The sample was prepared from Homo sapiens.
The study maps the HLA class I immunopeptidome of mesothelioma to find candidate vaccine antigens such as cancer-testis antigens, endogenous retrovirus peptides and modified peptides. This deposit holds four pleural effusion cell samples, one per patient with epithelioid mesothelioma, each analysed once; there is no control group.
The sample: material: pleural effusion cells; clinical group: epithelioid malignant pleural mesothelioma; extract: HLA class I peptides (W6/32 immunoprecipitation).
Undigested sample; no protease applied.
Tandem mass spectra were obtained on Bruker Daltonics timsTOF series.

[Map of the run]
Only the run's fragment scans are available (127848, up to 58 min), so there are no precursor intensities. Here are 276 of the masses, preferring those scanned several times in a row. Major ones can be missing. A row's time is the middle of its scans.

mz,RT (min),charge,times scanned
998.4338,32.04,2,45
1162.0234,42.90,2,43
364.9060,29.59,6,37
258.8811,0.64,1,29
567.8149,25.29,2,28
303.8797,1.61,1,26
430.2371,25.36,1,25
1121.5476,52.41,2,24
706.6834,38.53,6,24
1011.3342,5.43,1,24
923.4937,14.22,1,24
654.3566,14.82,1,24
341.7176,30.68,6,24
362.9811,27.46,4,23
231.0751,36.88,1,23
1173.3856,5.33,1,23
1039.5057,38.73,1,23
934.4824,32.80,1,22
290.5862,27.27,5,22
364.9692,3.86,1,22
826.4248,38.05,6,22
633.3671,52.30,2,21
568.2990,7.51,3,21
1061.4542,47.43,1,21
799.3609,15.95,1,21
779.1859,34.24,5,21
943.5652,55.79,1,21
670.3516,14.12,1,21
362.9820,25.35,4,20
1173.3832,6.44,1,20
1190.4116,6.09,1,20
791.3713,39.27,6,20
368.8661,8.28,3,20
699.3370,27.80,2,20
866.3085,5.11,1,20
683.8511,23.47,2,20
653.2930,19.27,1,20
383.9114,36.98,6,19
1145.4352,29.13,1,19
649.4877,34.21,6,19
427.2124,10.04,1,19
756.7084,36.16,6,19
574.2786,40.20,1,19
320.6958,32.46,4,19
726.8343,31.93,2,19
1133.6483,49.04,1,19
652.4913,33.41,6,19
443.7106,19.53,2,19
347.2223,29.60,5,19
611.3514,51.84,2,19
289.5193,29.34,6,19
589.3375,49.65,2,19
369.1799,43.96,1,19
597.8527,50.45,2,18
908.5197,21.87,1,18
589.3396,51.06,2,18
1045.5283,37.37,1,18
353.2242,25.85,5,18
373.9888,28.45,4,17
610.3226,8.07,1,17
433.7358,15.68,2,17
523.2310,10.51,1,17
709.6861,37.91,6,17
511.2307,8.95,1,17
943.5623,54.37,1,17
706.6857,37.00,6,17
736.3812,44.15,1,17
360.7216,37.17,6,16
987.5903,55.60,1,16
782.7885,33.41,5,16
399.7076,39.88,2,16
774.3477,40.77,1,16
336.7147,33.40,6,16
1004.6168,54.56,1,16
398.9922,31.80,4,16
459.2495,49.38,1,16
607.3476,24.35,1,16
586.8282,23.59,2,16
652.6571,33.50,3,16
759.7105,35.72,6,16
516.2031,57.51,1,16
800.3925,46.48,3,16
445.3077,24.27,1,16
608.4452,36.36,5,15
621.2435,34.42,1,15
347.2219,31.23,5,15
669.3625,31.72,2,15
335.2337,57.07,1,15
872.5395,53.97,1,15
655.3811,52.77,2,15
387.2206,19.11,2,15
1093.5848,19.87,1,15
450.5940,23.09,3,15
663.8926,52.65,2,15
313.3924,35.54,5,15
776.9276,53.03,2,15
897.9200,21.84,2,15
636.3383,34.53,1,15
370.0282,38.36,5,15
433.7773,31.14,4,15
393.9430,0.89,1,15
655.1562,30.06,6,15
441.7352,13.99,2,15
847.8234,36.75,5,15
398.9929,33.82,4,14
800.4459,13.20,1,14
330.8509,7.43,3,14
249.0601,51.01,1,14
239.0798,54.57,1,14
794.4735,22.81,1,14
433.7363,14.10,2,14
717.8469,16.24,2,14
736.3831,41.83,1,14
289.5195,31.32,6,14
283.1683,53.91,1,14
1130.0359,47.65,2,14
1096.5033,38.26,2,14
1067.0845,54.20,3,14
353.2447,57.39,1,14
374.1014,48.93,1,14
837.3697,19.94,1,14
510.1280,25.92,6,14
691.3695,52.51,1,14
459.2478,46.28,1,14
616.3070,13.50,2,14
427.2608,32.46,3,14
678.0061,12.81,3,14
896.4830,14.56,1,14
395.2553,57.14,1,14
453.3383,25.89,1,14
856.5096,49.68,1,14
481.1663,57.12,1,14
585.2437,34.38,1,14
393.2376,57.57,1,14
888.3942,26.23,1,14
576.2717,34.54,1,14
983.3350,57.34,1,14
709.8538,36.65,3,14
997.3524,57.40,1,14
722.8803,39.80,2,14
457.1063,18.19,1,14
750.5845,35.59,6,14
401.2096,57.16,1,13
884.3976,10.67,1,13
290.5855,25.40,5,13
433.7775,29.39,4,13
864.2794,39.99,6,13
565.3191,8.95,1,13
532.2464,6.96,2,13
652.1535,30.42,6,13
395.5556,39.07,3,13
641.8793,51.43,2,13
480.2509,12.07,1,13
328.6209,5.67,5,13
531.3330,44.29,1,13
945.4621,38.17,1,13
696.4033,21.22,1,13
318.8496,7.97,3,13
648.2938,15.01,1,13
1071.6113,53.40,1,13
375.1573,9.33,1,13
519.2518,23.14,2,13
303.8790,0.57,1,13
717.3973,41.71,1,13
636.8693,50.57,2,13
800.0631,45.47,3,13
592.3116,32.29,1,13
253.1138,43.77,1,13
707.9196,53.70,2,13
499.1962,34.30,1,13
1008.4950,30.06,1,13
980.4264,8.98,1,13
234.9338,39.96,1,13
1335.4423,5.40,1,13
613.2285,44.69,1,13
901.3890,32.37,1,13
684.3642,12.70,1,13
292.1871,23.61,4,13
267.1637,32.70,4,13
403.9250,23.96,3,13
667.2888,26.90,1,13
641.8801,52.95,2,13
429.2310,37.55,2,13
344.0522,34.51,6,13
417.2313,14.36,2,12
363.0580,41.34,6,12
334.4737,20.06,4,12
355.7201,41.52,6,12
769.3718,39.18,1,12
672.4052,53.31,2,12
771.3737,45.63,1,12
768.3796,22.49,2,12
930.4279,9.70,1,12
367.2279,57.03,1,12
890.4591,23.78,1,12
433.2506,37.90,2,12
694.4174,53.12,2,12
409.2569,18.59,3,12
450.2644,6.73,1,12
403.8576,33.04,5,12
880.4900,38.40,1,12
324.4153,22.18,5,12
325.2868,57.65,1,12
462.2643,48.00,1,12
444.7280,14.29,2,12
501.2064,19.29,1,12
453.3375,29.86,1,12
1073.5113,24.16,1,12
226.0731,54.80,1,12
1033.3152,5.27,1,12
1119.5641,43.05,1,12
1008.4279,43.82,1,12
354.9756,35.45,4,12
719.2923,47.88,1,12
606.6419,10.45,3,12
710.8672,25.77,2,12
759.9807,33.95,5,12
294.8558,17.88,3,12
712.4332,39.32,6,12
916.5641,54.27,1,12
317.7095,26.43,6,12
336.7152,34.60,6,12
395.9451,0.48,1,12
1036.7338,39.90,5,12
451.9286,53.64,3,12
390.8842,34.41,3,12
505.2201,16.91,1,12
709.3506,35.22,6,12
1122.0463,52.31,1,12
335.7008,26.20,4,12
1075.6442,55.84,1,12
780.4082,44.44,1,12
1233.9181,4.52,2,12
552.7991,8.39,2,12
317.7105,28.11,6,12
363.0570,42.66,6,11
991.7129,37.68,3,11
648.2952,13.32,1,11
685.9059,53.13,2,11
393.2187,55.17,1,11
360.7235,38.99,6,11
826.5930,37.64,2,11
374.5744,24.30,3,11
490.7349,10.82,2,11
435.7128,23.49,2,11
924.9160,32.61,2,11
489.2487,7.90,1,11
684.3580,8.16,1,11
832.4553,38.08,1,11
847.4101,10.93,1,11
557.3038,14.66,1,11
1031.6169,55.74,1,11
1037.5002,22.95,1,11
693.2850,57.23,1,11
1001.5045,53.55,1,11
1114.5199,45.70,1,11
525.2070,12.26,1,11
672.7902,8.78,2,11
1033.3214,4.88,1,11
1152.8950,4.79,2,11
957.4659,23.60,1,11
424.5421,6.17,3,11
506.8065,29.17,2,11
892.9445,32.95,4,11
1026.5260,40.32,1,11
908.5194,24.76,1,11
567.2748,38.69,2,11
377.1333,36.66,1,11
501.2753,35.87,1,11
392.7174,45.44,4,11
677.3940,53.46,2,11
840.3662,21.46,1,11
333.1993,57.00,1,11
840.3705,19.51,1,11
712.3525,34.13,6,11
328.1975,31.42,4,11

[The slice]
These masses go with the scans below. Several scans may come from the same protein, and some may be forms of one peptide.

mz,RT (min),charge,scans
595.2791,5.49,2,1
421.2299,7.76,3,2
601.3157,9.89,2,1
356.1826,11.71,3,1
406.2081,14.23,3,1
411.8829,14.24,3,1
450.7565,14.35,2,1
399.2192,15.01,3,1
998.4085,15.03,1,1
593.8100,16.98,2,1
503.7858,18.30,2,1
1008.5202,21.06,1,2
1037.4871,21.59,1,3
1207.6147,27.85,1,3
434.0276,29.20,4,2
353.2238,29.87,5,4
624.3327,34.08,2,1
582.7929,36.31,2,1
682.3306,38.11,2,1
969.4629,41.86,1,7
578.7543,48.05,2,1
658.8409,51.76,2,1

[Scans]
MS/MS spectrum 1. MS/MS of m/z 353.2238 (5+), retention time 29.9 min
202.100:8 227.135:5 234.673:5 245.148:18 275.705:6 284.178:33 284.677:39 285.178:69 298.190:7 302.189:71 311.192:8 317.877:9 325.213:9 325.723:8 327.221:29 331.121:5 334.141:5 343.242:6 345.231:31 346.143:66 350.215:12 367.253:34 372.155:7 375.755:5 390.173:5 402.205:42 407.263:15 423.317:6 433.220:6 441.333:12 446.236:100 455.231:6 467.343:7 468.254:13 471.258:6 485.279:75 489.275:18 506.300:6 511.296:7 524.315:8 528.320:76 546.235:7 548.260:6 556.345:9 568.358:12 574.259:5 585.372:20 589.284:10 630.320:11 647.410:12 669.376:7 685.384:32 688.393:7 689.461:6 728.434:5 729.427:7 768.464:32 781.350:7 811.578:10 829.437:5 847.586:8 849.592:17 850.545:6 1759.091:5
Rank 1: unidentified

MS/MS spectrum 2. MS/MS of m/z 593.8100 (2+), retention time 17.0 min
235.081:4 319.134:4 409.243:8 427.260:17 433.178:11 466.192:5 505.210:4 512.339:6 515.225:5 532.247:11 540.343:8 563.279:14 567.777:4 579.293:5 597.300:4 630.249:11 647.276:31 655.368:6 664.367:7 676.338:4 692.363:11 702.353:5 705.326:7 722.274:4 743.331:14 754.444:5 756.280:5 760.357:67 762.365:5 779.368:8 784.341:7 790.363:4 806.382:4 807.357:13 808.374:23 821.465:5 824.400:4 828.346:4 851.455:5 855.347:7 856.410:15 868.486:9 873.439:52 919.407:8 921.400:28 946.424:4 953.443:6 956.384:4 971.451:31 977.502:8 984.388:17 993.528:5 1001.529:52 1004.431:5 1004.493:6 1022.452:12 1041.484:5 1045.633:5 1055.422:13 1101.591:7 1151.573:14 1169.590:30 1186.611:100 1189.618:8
Rank 1: GQKLIDVNHY
ID confidence: 99%
Could also be: none
Peak labels:
319.13: y(2)
409.24: b(4)-H2O
427.26: b(4)
433.18: y(3)
515.23: y(4)-NH3
532.25: y(4)
540.34: b(5)
630.25: y(5)-NH3
647.28: y(5)
655.37: b(6)
743.33: y(6)-NH3
754.44: b(7)
760.36: y(6)
851.46: b(8)-NH3
856.41: y(7)-NH3
868.49: b(8)
873.44: y(7)
1001.53: y(8)
1186.61: parent
Likely interfering peptide: SEYDRGVNTF [z=2] - b(7) 807.36, b(8) 921.40, y(8) 971.45, b(9) 1022.45

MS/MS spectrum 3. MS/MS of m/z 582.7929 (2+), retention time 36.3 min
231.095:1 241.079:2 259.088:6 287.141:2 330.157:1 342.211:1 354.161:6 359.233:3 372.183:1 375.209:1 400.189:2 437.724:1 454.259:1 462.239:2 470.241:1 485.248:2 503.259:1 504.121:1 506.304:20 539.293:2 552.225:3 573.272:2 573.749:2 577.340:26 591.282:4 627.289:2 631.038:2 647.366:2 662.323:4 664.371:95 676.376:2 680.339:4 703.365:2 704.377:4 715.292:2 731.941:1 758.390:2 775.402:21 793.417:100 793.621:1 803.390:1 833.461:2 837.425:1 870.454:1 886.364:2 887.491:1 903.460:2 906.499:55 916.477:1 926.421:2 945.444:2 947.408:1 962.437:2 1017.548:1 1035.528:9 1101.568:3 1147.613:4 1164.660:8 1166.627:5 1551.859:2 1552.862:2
Rank 1: EEIESAFRAL
ID confidence: 99%
Could also be: none
Peak labels:
231.10: a(2)
241.08: b(2)-H2O
259.09: b(2)
330.16: internal IES
342.21: y(3)-NH3
354.16: b(3)-H2O
359.23: y(3)
372.18: b(3)
375.21: internal AFR
462.24: internal SAFR
506.30: y(4)
577.34: y(5)
647.37: y(6)-NH3
664.37: y(6)
775.40: y(7)-H2O
793.42: y(7)
906.50: y(8)
945.44: b(8)-NH3
962.44: b(8)
1017.55: y(9)-H2O
1035.53: y(9)

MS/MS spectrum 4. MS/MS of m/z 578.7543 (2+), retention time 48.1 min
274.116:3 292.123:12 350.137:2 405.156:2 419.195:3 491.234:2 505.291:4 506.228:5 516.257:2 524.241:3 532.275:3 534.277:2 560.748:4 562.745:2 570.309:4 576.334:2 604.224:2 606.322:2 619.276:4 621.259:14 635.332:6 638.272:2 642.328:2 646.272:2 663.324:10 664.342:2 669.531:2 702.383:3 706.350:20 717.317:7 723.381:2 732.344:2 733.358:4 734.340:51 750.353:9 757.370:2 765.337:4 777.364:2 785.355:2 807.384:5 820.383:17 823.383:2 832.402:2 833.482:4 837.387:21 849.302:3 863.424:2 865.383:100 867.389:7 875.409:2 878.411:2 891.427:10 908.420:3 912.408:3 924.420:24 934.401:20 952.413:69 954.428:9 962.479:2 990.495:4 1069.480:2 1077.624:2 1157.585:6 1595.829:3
Rank 1: SDFRDLMSW
ID confidence: 99%
Could also be: none
Peak labels:
274.12: y(2)-H2O
292.12: y(2)
350.14: b(3)
405.16: y(3)-H2O
419.20: internal DFR
506.23: b(4)
516.26: internal RDLM
604.22: b(5)-NH3
621.26: b(5)
706.35: a(6)
717.32: b(6)-NH3
734.34: b(6)
807.38: y(6)
837.39: a(7)
865.38: b(7)
924.42: a(8)
934.40: b(8)-H2O
952.41: b(8)
954.43: y(7)
1069.48: y(8)

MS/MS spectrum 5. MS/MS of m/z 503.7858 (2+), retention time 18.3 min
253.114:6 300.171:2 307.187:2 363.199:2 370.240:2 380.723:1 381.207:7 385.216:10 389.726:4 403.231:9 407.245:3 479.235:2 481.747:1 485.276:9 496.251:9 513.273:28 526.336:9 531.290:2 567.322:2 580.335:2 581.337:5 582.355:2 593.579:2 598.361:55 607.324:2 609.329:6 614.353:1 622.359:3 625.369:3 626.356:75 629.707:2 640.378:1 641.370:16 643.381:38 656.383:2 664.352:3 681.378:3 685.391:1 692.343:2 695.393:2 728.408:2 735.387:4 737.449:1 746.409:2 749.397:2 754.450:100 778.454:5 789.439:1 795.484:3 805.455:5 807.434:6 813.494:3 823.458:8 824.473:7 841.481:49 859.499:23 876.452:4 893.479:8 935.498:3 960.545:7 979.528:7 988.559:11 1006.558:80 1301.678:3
Rank 1: LDRQIKSF
ID confidence: 99%
Could also be: none
Peak labels:
253.11: y(2)
363.20: y(3)-H2O
370.24: internal QIK
380.72: y(6)-H2O++
381.21: y(3)
385.22: b(3)
389.73: y(6)++
485.28: a(4)
496.25: b(4)-NH3
513.27: b(4)
526.34: internal RQIK
598.36: a(5)
609.33: b(5)-NH3
622.36: y(5)
626.36: b(5)
754.45: b(6)
778.45: y(6)
813.49: a(7)
823.46: b(7)-H2O
824.47: b(7)-NH3
841.48: b(7)
876.45: y(7)-NH3
893.48: y(7)
1006.56: parent

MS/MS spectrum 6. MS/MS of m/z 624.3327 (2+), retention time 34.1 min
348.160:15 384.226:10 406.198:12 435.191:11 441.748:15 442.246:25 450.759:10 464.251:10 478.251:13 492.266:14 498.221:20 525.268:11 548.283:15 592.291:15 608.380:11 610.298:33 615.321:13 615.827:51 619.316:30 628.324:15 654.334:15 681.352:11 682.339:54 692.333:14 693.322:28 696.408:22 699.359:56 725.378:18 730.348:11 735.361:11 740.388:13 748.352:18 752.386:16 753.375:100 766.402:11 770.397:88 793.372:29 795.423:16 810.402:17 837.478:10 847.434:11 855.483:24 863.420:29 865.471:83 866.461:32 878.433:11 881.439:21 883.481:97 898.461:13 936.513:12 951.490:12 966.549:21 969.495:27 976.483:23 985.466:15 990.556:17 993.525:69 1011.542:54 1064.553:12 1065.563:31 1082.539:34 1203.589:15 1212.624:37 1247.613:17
Rank 1: QEEKIAALQAF
ID confidence: 99%
Could also be: none
Peak labels:
384.23: internal AALQ
442.25: b(8)++
498.22: b(4)-NH3
615.32: parent-H2O++
615.83: parent-NH3++
628.32: b(5)
681.35: b(6)-H2O
682.34: b(6)-NH3
699.36: b(6)
752.39: b(7)-H2O
753.38: b(7)-NH3
770.40: b(7)
855.48: a(8)
865.47: b(8)-H2O
866.46: b(8)-NH3
883.48: b(8)
990.56: y(9)
993.53: b(9)-H2O
1011.54: b(9)
1064.55: b(10)-H2O
1065.56: b(10)-NH3

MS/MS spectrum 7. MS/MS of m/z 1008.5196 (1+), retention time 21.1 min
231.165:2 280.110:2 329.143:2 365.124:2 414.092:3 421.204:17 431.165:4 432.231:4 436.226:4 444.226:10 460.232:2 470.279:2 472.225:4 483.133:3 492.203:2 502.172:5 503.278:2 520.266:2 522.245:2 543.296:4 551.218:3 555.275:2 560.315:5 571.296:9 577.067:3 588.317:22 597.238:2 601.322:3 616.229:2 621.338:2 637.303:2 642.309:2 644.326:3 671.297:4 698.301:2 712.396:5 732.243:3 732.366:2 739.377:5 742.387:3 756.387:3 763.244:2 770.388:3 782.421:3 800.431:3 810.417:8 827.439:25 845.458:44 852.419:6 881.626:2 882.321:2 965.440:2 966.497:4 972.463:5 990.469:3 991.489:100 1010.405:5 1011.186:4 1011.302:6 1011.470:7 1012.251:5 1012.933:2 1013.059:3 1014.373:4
Rank 1: RQGFVPAAY
ID confidence: 99%
Could also be: none
Peak labels:
421.20: y(4)
472.23: b(4)-NH3
520.27: y(5)
560.32: a(5)
571.30: b(5)-NH3
588.32: b(5)
739.38: b(7)-NH3
756.39: b(7)
810.42: b(8)-NH3
827.44: b(8)
852.42: y(8)
990.47: parent-H2O
991.49: parent-NH3

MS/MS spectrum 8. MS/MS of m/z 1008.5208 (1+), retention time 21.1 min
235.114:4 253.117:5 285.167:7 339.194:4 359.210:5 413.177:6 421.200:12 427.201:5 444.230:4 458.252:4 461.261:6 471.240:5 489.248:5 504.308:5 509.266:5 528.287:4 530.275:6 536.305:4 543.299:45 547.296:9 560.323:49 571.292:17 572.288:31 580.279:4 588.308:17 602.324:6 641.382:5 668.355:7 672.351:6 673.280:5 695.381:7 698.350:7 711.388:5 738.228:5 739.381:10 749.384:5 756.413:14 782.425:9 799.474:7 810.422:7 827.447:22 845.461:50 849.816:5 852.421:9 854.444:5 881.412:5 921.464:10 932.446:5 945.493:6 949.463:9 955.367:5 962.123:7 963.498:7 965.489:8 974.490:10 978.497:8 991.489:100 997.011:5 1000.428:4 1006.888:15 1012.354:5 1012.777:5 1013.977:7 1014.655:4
Same precursor as scan 7 and at about the same time. Shared peaks include scan 7's b(5), b(8), y(4) and y(8).
Rank 1: RQGFVPAAY
ID confidence: 99%
Could also be: none
Peak labels:
253.12: y(2)
285.17: b(2)
421.20: y(4)
461.26: a(4)
471.24: b(4)-H2O
489.25: b(4)
560.32: a(5)
571.29: b(5)-NH3
588.31: b(5)
668.36: b(6)-NH3
739.38: b(7)-NH3
756.41: b(7)
810.42: b(8)-NH3
827.45: b(8)
852.42: y(8)
991.49: parent-NH3

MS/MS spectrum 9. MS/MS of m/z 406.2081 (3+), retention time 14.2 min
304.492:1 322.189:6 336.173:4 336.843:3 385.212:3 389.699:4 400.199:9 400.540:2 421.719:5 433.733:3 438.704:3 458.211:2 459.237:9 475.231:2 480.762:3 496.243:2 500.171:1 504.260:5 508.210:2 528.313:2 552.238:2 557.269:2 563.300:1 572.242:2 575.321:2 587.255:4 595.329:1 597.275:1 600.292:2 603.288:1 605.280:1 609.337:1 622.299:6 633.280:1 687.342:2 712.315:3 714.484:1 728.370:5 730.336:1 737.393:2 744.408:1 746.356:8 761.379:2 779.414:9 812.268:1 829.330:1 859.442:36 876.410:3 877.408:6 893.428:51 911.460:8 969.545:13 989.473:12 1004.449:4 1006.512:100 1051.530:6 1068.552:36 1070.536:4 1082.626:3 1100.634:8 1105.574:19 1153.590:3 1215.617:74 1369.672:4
Rank 1: [Gln->pyro-Glu]-QVLDRYHRF
ID confidence: 99%
Could also be: none
Peak labels:
322.19: y(2)
336.17: y(7)+++
385.21: internal LDR
389.70: y(5)++
400.20: parent-H2O+++
400.54: parent-NH3+++
438.70: y(6)-NH3++
459.24: y(3)
572.24: internal DRYH
595.33: b(5)
605.28: y(4)-NH3
622.30: y(4)
761.38: y(5)-NH3
876.41: y(6)-NH3
877.41: b(7)-H2O
893.43: y(6)
989.47: y(7)-NH3
1006.51: y(7)
1051.53: b(8)
1105.57: y(8)

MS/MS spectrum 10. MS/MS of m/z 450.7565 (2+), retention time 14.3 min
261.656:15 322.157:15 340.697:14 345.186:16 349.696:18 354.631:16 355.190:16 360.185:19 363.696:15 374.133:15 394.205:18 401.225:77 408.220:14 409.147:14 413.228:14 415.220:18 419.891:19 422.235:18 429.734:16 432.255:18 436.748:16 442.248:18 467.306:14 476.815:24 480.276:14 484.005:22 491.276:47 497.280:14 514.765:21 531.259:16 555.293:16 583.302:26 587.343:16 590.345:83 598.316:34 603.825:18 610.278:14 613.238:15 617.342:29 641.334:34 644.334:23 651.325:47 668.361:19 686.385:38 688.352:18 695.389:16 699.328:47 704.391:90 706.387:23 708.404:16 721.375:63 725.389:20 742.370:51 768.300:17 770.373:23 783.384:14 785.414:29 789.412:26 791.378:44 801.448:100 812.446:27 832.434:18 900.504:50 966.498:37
Rank 1: unassigned

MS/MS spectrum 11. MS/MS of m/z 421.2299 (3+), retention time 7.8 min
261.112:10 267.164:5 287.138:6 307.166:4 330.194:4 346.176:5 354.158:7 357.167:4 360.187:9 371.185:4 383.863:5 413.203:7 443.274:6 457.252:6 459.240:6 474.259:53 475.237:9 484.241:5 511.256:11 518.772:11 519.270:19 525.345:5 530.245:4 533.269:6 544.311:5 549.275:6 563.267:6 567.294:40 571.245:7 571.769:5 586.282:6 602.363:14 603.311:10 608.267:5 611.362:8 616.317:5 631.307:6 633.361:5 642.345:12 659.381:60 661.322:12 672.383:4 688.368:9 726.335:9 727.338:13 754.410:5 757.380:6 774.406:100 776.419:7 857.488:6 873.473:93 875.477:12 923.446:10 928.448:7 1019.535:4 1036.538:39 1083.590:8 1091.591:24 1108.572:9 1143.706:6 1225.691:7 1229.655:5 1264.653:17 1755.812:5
Rank 1: KPYVDGKGREL
ID confidence: 99%
Could also be: none
Peak labels:
330.19: y(6)++
360.19: internal PYV
518.77: y(9)++
567.29: y(10)++
586.28: b(5)-NH3
602.36: y(5)
603.31: b(5)
659.38: y(6)
757.38: y(7)-NH3
774.41: y(7)
873.47: y(8)
1036.54: y(9)

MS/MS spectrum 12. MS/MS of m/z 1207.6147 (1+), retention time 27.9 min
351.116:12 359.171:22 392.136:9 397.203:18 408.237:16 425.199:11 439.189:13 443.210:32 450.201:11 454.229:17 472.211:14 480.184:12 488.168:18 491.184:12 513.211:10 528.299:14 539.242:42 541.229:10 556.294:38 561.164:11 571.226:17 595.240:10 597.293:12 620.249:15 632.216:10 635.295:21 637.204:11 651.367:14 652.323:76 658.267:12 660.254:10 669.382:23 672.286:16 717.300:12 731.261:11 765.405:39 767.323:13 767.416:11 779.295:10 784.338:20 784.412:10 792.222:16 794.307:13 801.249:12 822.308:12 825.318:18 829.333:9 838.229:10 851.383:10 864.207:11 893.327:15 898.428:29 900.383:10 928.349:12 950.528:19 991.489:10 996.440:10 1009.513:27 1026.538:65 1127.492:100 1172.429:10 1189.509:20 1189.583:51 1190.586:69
Rank 1: EEALILDNKY
ID confidence: 99%
Could also be: none
Peak labels:
443.21: b(4)
528.30: a(5)
539.24: y(4)
556.29: b(5)
635.30: y(5)-NH3
651.37: b(6)-H2O
652.32: y(5)
669.38: b(6)
765.41: y(6)
784.41: b(7)
1009.51: b(9)-NH3
1026.54: b(9)
1189.58: parent-H2O
1190.59: parent-NH3

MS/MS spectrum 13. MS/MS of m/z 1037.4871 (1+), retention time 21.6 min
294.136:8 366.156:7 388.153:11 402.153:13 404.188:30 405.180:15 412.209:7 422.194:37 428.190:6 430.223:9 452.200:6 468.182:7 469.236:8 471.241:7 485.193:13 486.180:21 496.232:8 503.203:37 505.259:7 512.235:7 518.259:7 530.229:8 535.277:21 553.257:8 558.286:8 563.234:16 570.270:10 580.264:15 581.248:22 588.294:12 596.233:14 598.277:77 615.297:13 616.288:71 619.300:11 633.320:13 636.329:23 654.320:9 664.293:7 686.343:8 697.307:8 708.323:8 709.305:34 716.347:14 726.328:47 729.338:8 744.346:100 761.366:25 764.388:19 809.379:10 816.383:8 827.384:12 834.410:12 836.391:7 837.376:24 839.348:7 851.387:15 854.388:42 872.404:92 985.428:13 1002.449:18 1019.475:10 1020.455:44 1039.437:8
Rank 1: GESQTLQQF
ID confidence: 99%
Could also be: none
Peak labels:
294.14: y(2)
402.15: b(4)
404.19: y(3)-H2O
422.19: y(3)
430.22: internal SQTL
485.19: b(5)-H2O
486.18: b(5)-NH3
503.20: b(5)
518.26: y(4)-NH3
535.28: y(4)
588.29: a(6)
598.28: b(6)-H2O
616.29: b(6)
619.30: y(5)-NH3
636.33: y(5)
716.35: a(7)
726.33: b(7)-H2O
744.35: b(7)
764.39: y(6)
854.39: b(8)-H2O
872.40: b(8)
1019.48: parent-H2O
1020.46: parent-NH3

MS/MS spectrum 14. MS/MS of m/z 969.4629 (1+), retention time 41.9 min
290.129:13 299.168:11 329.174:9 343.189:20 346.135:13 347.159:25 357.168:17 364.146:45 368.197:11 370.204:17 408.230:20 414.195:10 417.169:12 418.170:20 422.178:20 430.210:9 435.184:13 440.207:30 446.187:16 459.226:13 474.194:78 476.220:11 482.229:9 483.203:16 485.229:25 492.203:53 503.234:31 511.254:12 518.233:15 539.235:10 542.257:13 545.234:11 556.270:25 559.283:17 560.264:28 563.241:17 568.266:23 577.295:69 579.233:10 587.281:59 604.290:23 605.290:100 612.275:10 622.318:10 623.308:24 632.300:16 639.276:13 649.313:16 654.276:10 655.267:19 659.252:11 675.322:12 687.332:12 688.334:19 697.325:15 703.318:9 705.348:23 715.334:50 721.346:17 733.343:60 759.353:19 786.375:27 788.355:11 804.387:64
Rank 1: TFDAGLQAF
ID confidence: 99%
Could also be: none
Peak labels:
299.17: internal GLQ
357.17: internal DAGL
364.15: b(3)
370.20: internal AGLQ
417.17: b(4)-H2O
435.18: b(4)
474.19: b(5)-H2O
492.20: b(5)
577.30: a(6)
587.28: b(6)-H2O
605.29: b(6)
705.35: a(7)
715.33: b(7)-H2O
721.35: y(7)
733.34: b(7)
786.38: b(8)-H2O
804.39: b(8)

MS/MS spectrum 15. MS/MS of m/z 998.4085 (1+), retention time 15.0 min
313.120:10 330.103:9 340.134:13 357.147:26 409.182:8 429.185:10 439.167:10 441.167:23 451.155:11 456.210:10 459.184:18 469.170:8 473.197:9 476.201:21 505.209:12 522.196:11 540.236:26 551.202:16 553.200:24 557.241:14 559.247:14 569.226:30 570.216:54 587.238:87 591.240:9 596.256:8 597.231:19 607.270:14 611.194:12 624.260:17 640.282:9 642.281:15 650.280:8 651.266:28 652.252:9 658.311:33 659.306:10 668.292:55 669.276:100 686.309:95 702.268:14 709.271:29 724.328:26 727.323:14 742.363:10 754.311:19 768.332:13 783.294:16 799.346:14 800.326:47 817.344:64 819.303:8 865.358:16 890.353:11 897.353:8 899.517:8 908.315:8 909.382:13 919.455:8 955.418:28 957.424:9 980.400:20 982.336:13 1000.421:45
Rank 1: TENGGQVMY
ID confidence: 99%
Could also be: none
Peak labels:
313.12: y(2)
357.15: internal NGGQ
441.17: b(5)-H2O
459.18: b(5)
540.24: y(4)
559.25: a(6)
569.23: b(6)-H2O
570.22: b(6)-NH3
587.24: b(6)
658.31: a(7)
659.31: a(7) iso1
668.29: b(7)-H2O
669.28: b(7)-NH3
686.31: b(7)
768.33: y(7)
799.35: b(8)-H2O
800.33: b(8)-NH3
817.34: b(8)
897.35: y(8)
980.40: parent-H2O

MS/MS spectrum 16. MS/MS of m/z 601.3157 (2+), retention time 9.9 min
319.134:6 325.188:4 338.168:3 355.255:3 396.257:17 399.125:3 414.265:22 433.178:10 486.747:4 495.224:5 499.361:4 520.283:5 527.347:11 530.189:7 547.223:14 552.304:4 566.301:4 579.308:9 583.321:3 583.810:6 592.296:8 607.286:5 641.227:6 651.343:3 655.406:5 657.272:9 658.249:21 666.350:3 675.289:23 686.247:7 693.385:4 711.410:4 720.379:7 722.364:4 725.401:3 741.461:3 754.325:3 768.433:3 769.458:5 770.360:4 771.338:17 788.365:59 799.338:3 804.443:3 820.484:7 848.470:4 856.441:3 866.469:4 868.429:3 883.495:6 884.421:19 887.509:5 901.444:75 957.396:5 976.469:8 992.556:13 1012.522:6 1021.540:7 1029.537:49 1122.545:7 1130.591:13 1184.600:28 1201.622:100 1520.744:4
Rank 1: ATKLIQNNHY
ID confidence: 99%
Could also be: none
Peak labels:
319.13: y(2)
396.26: b(4)-H2O
414.27: b(4)
433.18: y(3)
499.36: a(5)
527.35: b(5)
530.19: y(4)-NH3
547.22: y(4)
592.30: parent-H2O++
655.41: b(6)
658.25: y(5)-NH3
675.29: y(5)
741.46: a(7)
769.46: b(7)
771.34: y(6)-NH3
788.37: y(6)
866.47: b(8)-NH3
883.50: b(8)
884.42: y(7)-NH3
901.44: y(7)
1012.52: y(8)-NH3
1029.54: y(8)
1130.59: y(9)
1201.62: parent

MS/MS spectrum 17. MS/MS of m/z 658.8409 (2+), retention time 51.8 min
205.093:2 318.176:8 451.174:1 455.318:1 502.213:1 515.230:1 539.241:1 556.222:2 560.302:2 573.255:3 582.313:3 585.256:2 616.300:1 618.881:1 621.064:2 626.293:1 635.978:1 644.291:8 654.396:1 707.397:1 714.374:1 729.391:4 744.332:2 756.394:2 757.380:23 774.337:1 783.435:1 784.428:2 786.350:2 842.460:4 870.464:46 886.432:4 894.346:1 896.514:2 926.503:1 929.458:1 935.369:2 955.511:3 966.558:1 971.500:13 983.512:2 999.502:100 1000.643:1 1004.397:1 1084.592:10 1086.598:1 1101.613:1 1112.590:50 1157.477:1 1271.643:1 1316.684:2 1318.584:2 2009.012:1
Rank 1: SEERAALLELW
ID confidence: 99%
Could also be: none
Peak labels:
205.09: y(1)
318.18: y(2)
502.21: b(4)
556.22: b(5)-NH3
560.30: y(4)
573.26: b(5)
616.30: a(6)
626.29: b(6)-H2O
644.29: b(6)
729.39: a(7)
757.38: b(7)
842.46: a(8)
870.46: b(8)
971.50: a(9)
999.50: b(9)
1084.59: a(10)
1112.59: b(10)
1316.68: parent

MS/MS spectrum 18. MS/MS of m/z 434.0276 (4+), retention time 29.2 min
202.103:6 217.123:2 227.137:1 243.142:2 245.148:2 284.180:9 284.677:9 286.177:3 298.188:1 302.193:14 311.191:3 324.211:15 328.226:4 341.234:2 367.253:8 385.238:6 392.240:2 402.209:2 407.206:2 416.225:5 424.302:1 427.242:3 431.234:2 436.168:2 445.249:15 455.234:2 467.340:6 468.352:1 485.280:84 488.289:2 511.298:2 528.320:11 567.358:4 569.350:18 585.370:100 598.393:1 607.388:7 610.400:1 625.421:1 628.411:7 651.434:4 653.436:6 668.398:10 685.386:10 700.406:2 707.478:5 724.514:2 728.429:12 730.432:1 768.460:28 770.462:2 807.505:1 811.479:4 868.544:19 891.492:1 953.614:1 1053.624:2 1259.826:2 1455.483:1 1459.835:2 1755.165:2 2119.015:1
Rank 1: unassigned

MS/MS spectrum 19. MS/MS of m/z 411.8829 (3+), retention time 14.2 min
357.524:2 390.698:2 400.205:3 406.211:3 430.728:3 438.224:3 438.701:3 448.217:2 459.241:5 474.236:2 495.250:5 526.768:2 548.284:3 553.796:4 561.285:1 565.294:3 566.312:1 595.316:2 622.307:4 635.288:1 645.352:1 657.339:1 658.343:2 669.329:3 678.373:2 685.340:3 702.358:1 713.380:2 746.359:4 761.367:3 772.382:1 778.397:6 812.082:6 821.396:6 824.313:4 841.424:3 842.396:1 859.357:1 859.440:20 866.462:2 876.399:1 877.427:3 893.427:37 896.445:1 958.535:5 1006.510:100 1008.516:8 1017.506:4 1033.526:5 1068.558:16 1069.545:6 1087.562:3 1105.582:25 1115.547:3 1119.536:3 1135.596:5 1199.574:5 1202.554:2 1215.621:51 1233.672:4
Against scan 9, the neutral mass is about 17.02 Da heavier. Recurring here: scan 9's y(3), y(4), y(6), y(7) and y(8). Shifted by that mass: scan 9's b(8) to 1068.56.
Rank 1: QVLDRYHRF
ID confidence: 99%
Could also be: none
Peak labels:
406.21: parent-NH3+++
438.70: y(6)-NH3++
448.22: b(7)-NH3++
459.24: y(3)
495.25: y(7)-NH3++
548.28: internal LDRY
595.32: b(5)-NH3
622.31: y(4)
778.40: y(5)
876.40: y(6)-NH3
893.43: y(6)
1006.51: y(7)
1068.56: b(8)
1069.55: b(8) iso1
1087.56: y(8)-H2O
1105.58: y(8)

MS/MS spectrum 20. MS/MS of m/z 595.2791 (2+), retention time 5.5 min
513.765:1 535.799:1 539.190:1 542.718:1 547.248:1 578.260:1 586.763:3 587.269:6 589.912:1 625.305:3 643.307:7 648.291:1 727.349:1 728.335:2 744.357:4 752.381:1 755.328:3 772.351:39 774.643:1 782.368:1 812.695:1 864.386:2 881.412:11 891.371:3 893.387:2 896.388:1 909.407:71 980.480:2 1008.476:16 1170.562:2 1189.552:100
Rank 1: RQQETEHVY
ID confidence: 99%
Could also be: none
Peak labels:
547.25: y(4)
586.76: parent-NH3++
625.31: b(5)-H2O
643.31: b(5)
648.29: y(5)
744.36: a(6)
755.33: b(6)-NH3
772.35: b(6)
881.41: a(7)
909.41: b(7)
980.48: a(8)
1008.48: b(8)
1189.55: parent

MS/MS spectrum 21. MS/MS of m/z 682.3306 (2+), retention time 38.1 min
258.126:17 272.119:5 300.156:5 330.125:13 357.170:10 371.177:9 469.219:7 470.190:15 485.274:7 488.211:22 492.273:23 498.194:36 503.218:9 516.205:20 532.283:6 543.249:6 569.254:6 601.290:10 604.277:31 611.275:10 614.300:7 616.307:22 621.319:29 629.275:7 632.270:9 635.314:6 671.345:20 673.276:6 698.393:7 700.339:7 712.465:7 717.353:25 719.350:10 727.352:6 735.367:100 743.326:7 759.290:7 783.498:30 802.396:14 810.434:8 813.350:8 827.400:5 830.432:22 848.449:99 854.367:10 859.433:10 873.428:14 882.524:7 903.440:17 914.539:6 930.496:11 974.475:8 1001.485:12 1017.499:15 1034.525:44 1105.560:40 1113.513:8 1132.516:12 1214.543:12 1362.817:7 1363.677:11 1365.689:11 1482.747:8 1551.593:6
Rank 1: EEAWINEKMTL
ID confidence: 99%
Could also be: none
Peak labels:
330.13: b(3)
357.17: internal INE
485.27: internal INEK
488.21: a(4)
492.27: y(4)
498.19: b(4)-H2O
503.22: internal NEKM
516.21: b(4)
543.25: internal WINE
601.29: a(5)
611.28: b(5)-H2O
621.32: y(5)
629.28: b(5)
717.35: y(6)-H2O
735.37: y(6)
743.33: b(6)
830.43: y(7)-H2O
848.45: y(7)
854.37: b(7)-H2O
1017.50: y(8)-NH3
1034.53: y(8)
1105.56: y(9)
1113.51: b(9)-H2O
1214.54: b(10)-H2O

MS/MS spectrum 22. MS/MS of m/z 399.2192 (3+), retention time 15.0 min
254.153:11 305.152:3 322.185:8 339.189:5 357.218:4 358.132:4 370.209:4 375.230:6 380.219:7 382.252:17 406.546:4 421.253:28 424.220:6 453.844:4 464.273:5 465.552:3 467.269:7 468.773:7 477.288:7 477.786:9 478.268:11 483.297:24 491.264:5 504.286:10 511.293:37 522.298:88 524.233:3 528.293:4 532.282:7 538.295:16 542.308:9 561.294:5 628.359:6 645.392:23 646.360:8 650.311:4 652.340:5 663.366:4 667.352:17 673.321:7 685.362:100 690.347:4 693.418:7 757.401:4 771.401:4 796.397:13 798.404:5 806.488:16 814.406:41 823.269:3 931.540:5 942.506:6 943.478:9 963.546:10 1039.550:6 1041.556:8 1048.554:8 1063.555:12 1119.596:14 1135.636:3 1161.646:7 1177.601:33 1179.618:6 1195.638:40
Rank 1: RPKEYTVRF
ID confidence: 99%
Could also be: none
Peak labels:
254.15: b(2)
305.15: y(2)-NH3
322.19: y(2)
357.22: internal TVR
382.25: b(3)
421.25: y(3)
483.30: a(4)
504.29: y(4)-H2O
511.29: b(4)
522.30: y(4)
667.35: y(5)-H2O
685.36: y(5)
757.40: b(6)-H2O
796.40: y(6)-H2O
814.41: y(6)
942.51: y(7)
1039.55: y(8)
1195.64: parent

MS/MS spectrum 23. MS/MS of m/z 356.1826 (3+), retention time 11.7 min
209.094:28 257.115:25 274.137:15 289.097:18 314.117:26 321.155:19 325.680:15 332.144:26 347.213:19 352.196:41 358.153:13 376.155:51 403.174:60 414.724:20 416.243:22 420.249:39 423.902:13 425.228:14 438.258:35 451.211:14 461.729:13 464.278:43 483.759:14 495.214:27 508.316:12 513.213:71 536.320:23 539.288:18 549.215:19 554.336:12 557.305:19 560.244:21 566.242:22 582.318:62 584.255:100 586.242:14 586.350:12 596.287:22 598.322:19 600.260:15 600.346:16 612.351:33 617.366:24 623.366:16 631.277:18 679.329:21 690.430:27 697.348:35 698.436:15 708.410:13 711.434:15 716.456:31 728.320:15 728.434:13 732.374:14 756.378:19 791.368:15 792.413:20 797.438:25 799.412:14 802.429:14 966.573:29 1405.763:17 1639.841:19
Rank 1: QQLLAHGHY
ID confidence: 99%
Could also be: none
Peak labels:
257.12: b(2)
332.14: internal HGH
352.20: b(3)-H2O
358.15: y(3)-H2O
376.16: y(3)
403.17: internal AHGH
513.21: y(4)
536.32: b(5)-H2O
554.34: b(5)
584.26: y(5)
697.35: y(6)

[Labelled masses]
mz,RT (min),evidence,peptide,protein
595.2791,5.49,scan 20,RQQETEHVY,PDE4DIP
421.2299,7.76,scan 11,KPYVDGKGREL,SPTAN1
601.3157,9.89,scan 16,ATKLIQNNHY,SPTAN1
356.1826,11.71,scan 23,QQLLAHGHY,SPTAN1
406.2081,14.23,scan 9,[Gln->pyro-Glu]-QVLDRYHRF,SPTAN1
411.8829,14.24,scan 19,QVLDRYHRF,SPTAN1
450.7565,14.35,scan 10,unknown,-
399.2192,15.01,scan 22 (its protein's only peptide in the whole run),RPKEYTVRF,ABCF1 (rests on one peptide)
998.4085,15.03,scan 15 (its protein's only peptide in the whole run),TENGGQVMY,USF1 (rests on one peptide)
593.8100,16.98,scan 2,GQKLIDVNHY,SPTAN1
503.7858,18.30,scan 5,LDRQIKSF,SPTAN1
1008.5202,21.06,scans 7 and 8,RQGFVPAAY,SPTAN1
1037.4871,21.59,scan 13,GESQTLQQF,SPTAN1
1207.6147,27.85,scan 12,EEALILDNKY,SPTAN1
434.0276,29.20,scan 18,unknown,-
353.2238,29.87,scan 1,unknown,-
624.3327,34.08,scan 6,QEEKIAALQAF,SPTAN1
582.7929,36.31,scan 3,EEIESAFRAL,SPTAN1
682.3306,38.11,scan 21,EEAWINEKMTL,SPTAN1
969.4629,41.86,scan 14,TFDAGLQAF,SPTAN1
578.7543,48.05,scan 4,SDFRDLMSW,SPTAN1
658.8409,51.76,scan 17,SEERAALLELW,SPTAN1

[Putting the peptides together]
- Scans 2, 3, 4, 5, 6, 7, 8, 9, 11, 12, 13, 14, 16, 17, 19, 21 and 23: 15 peptides of Spectrin alpha chain, non-erythrocytic 1 (SPTAN1, Q13813). These scans cover residues 21-29, 446-456, 530-539, 635-644, 1012-1020, 1346-1354, 1403-1411, 1497-1507, 1548-1556, 1882-1892, 2020-2028, 2153-2160, 2273-2282, 2407-2416 and 2446-2456 of its 2472 residues.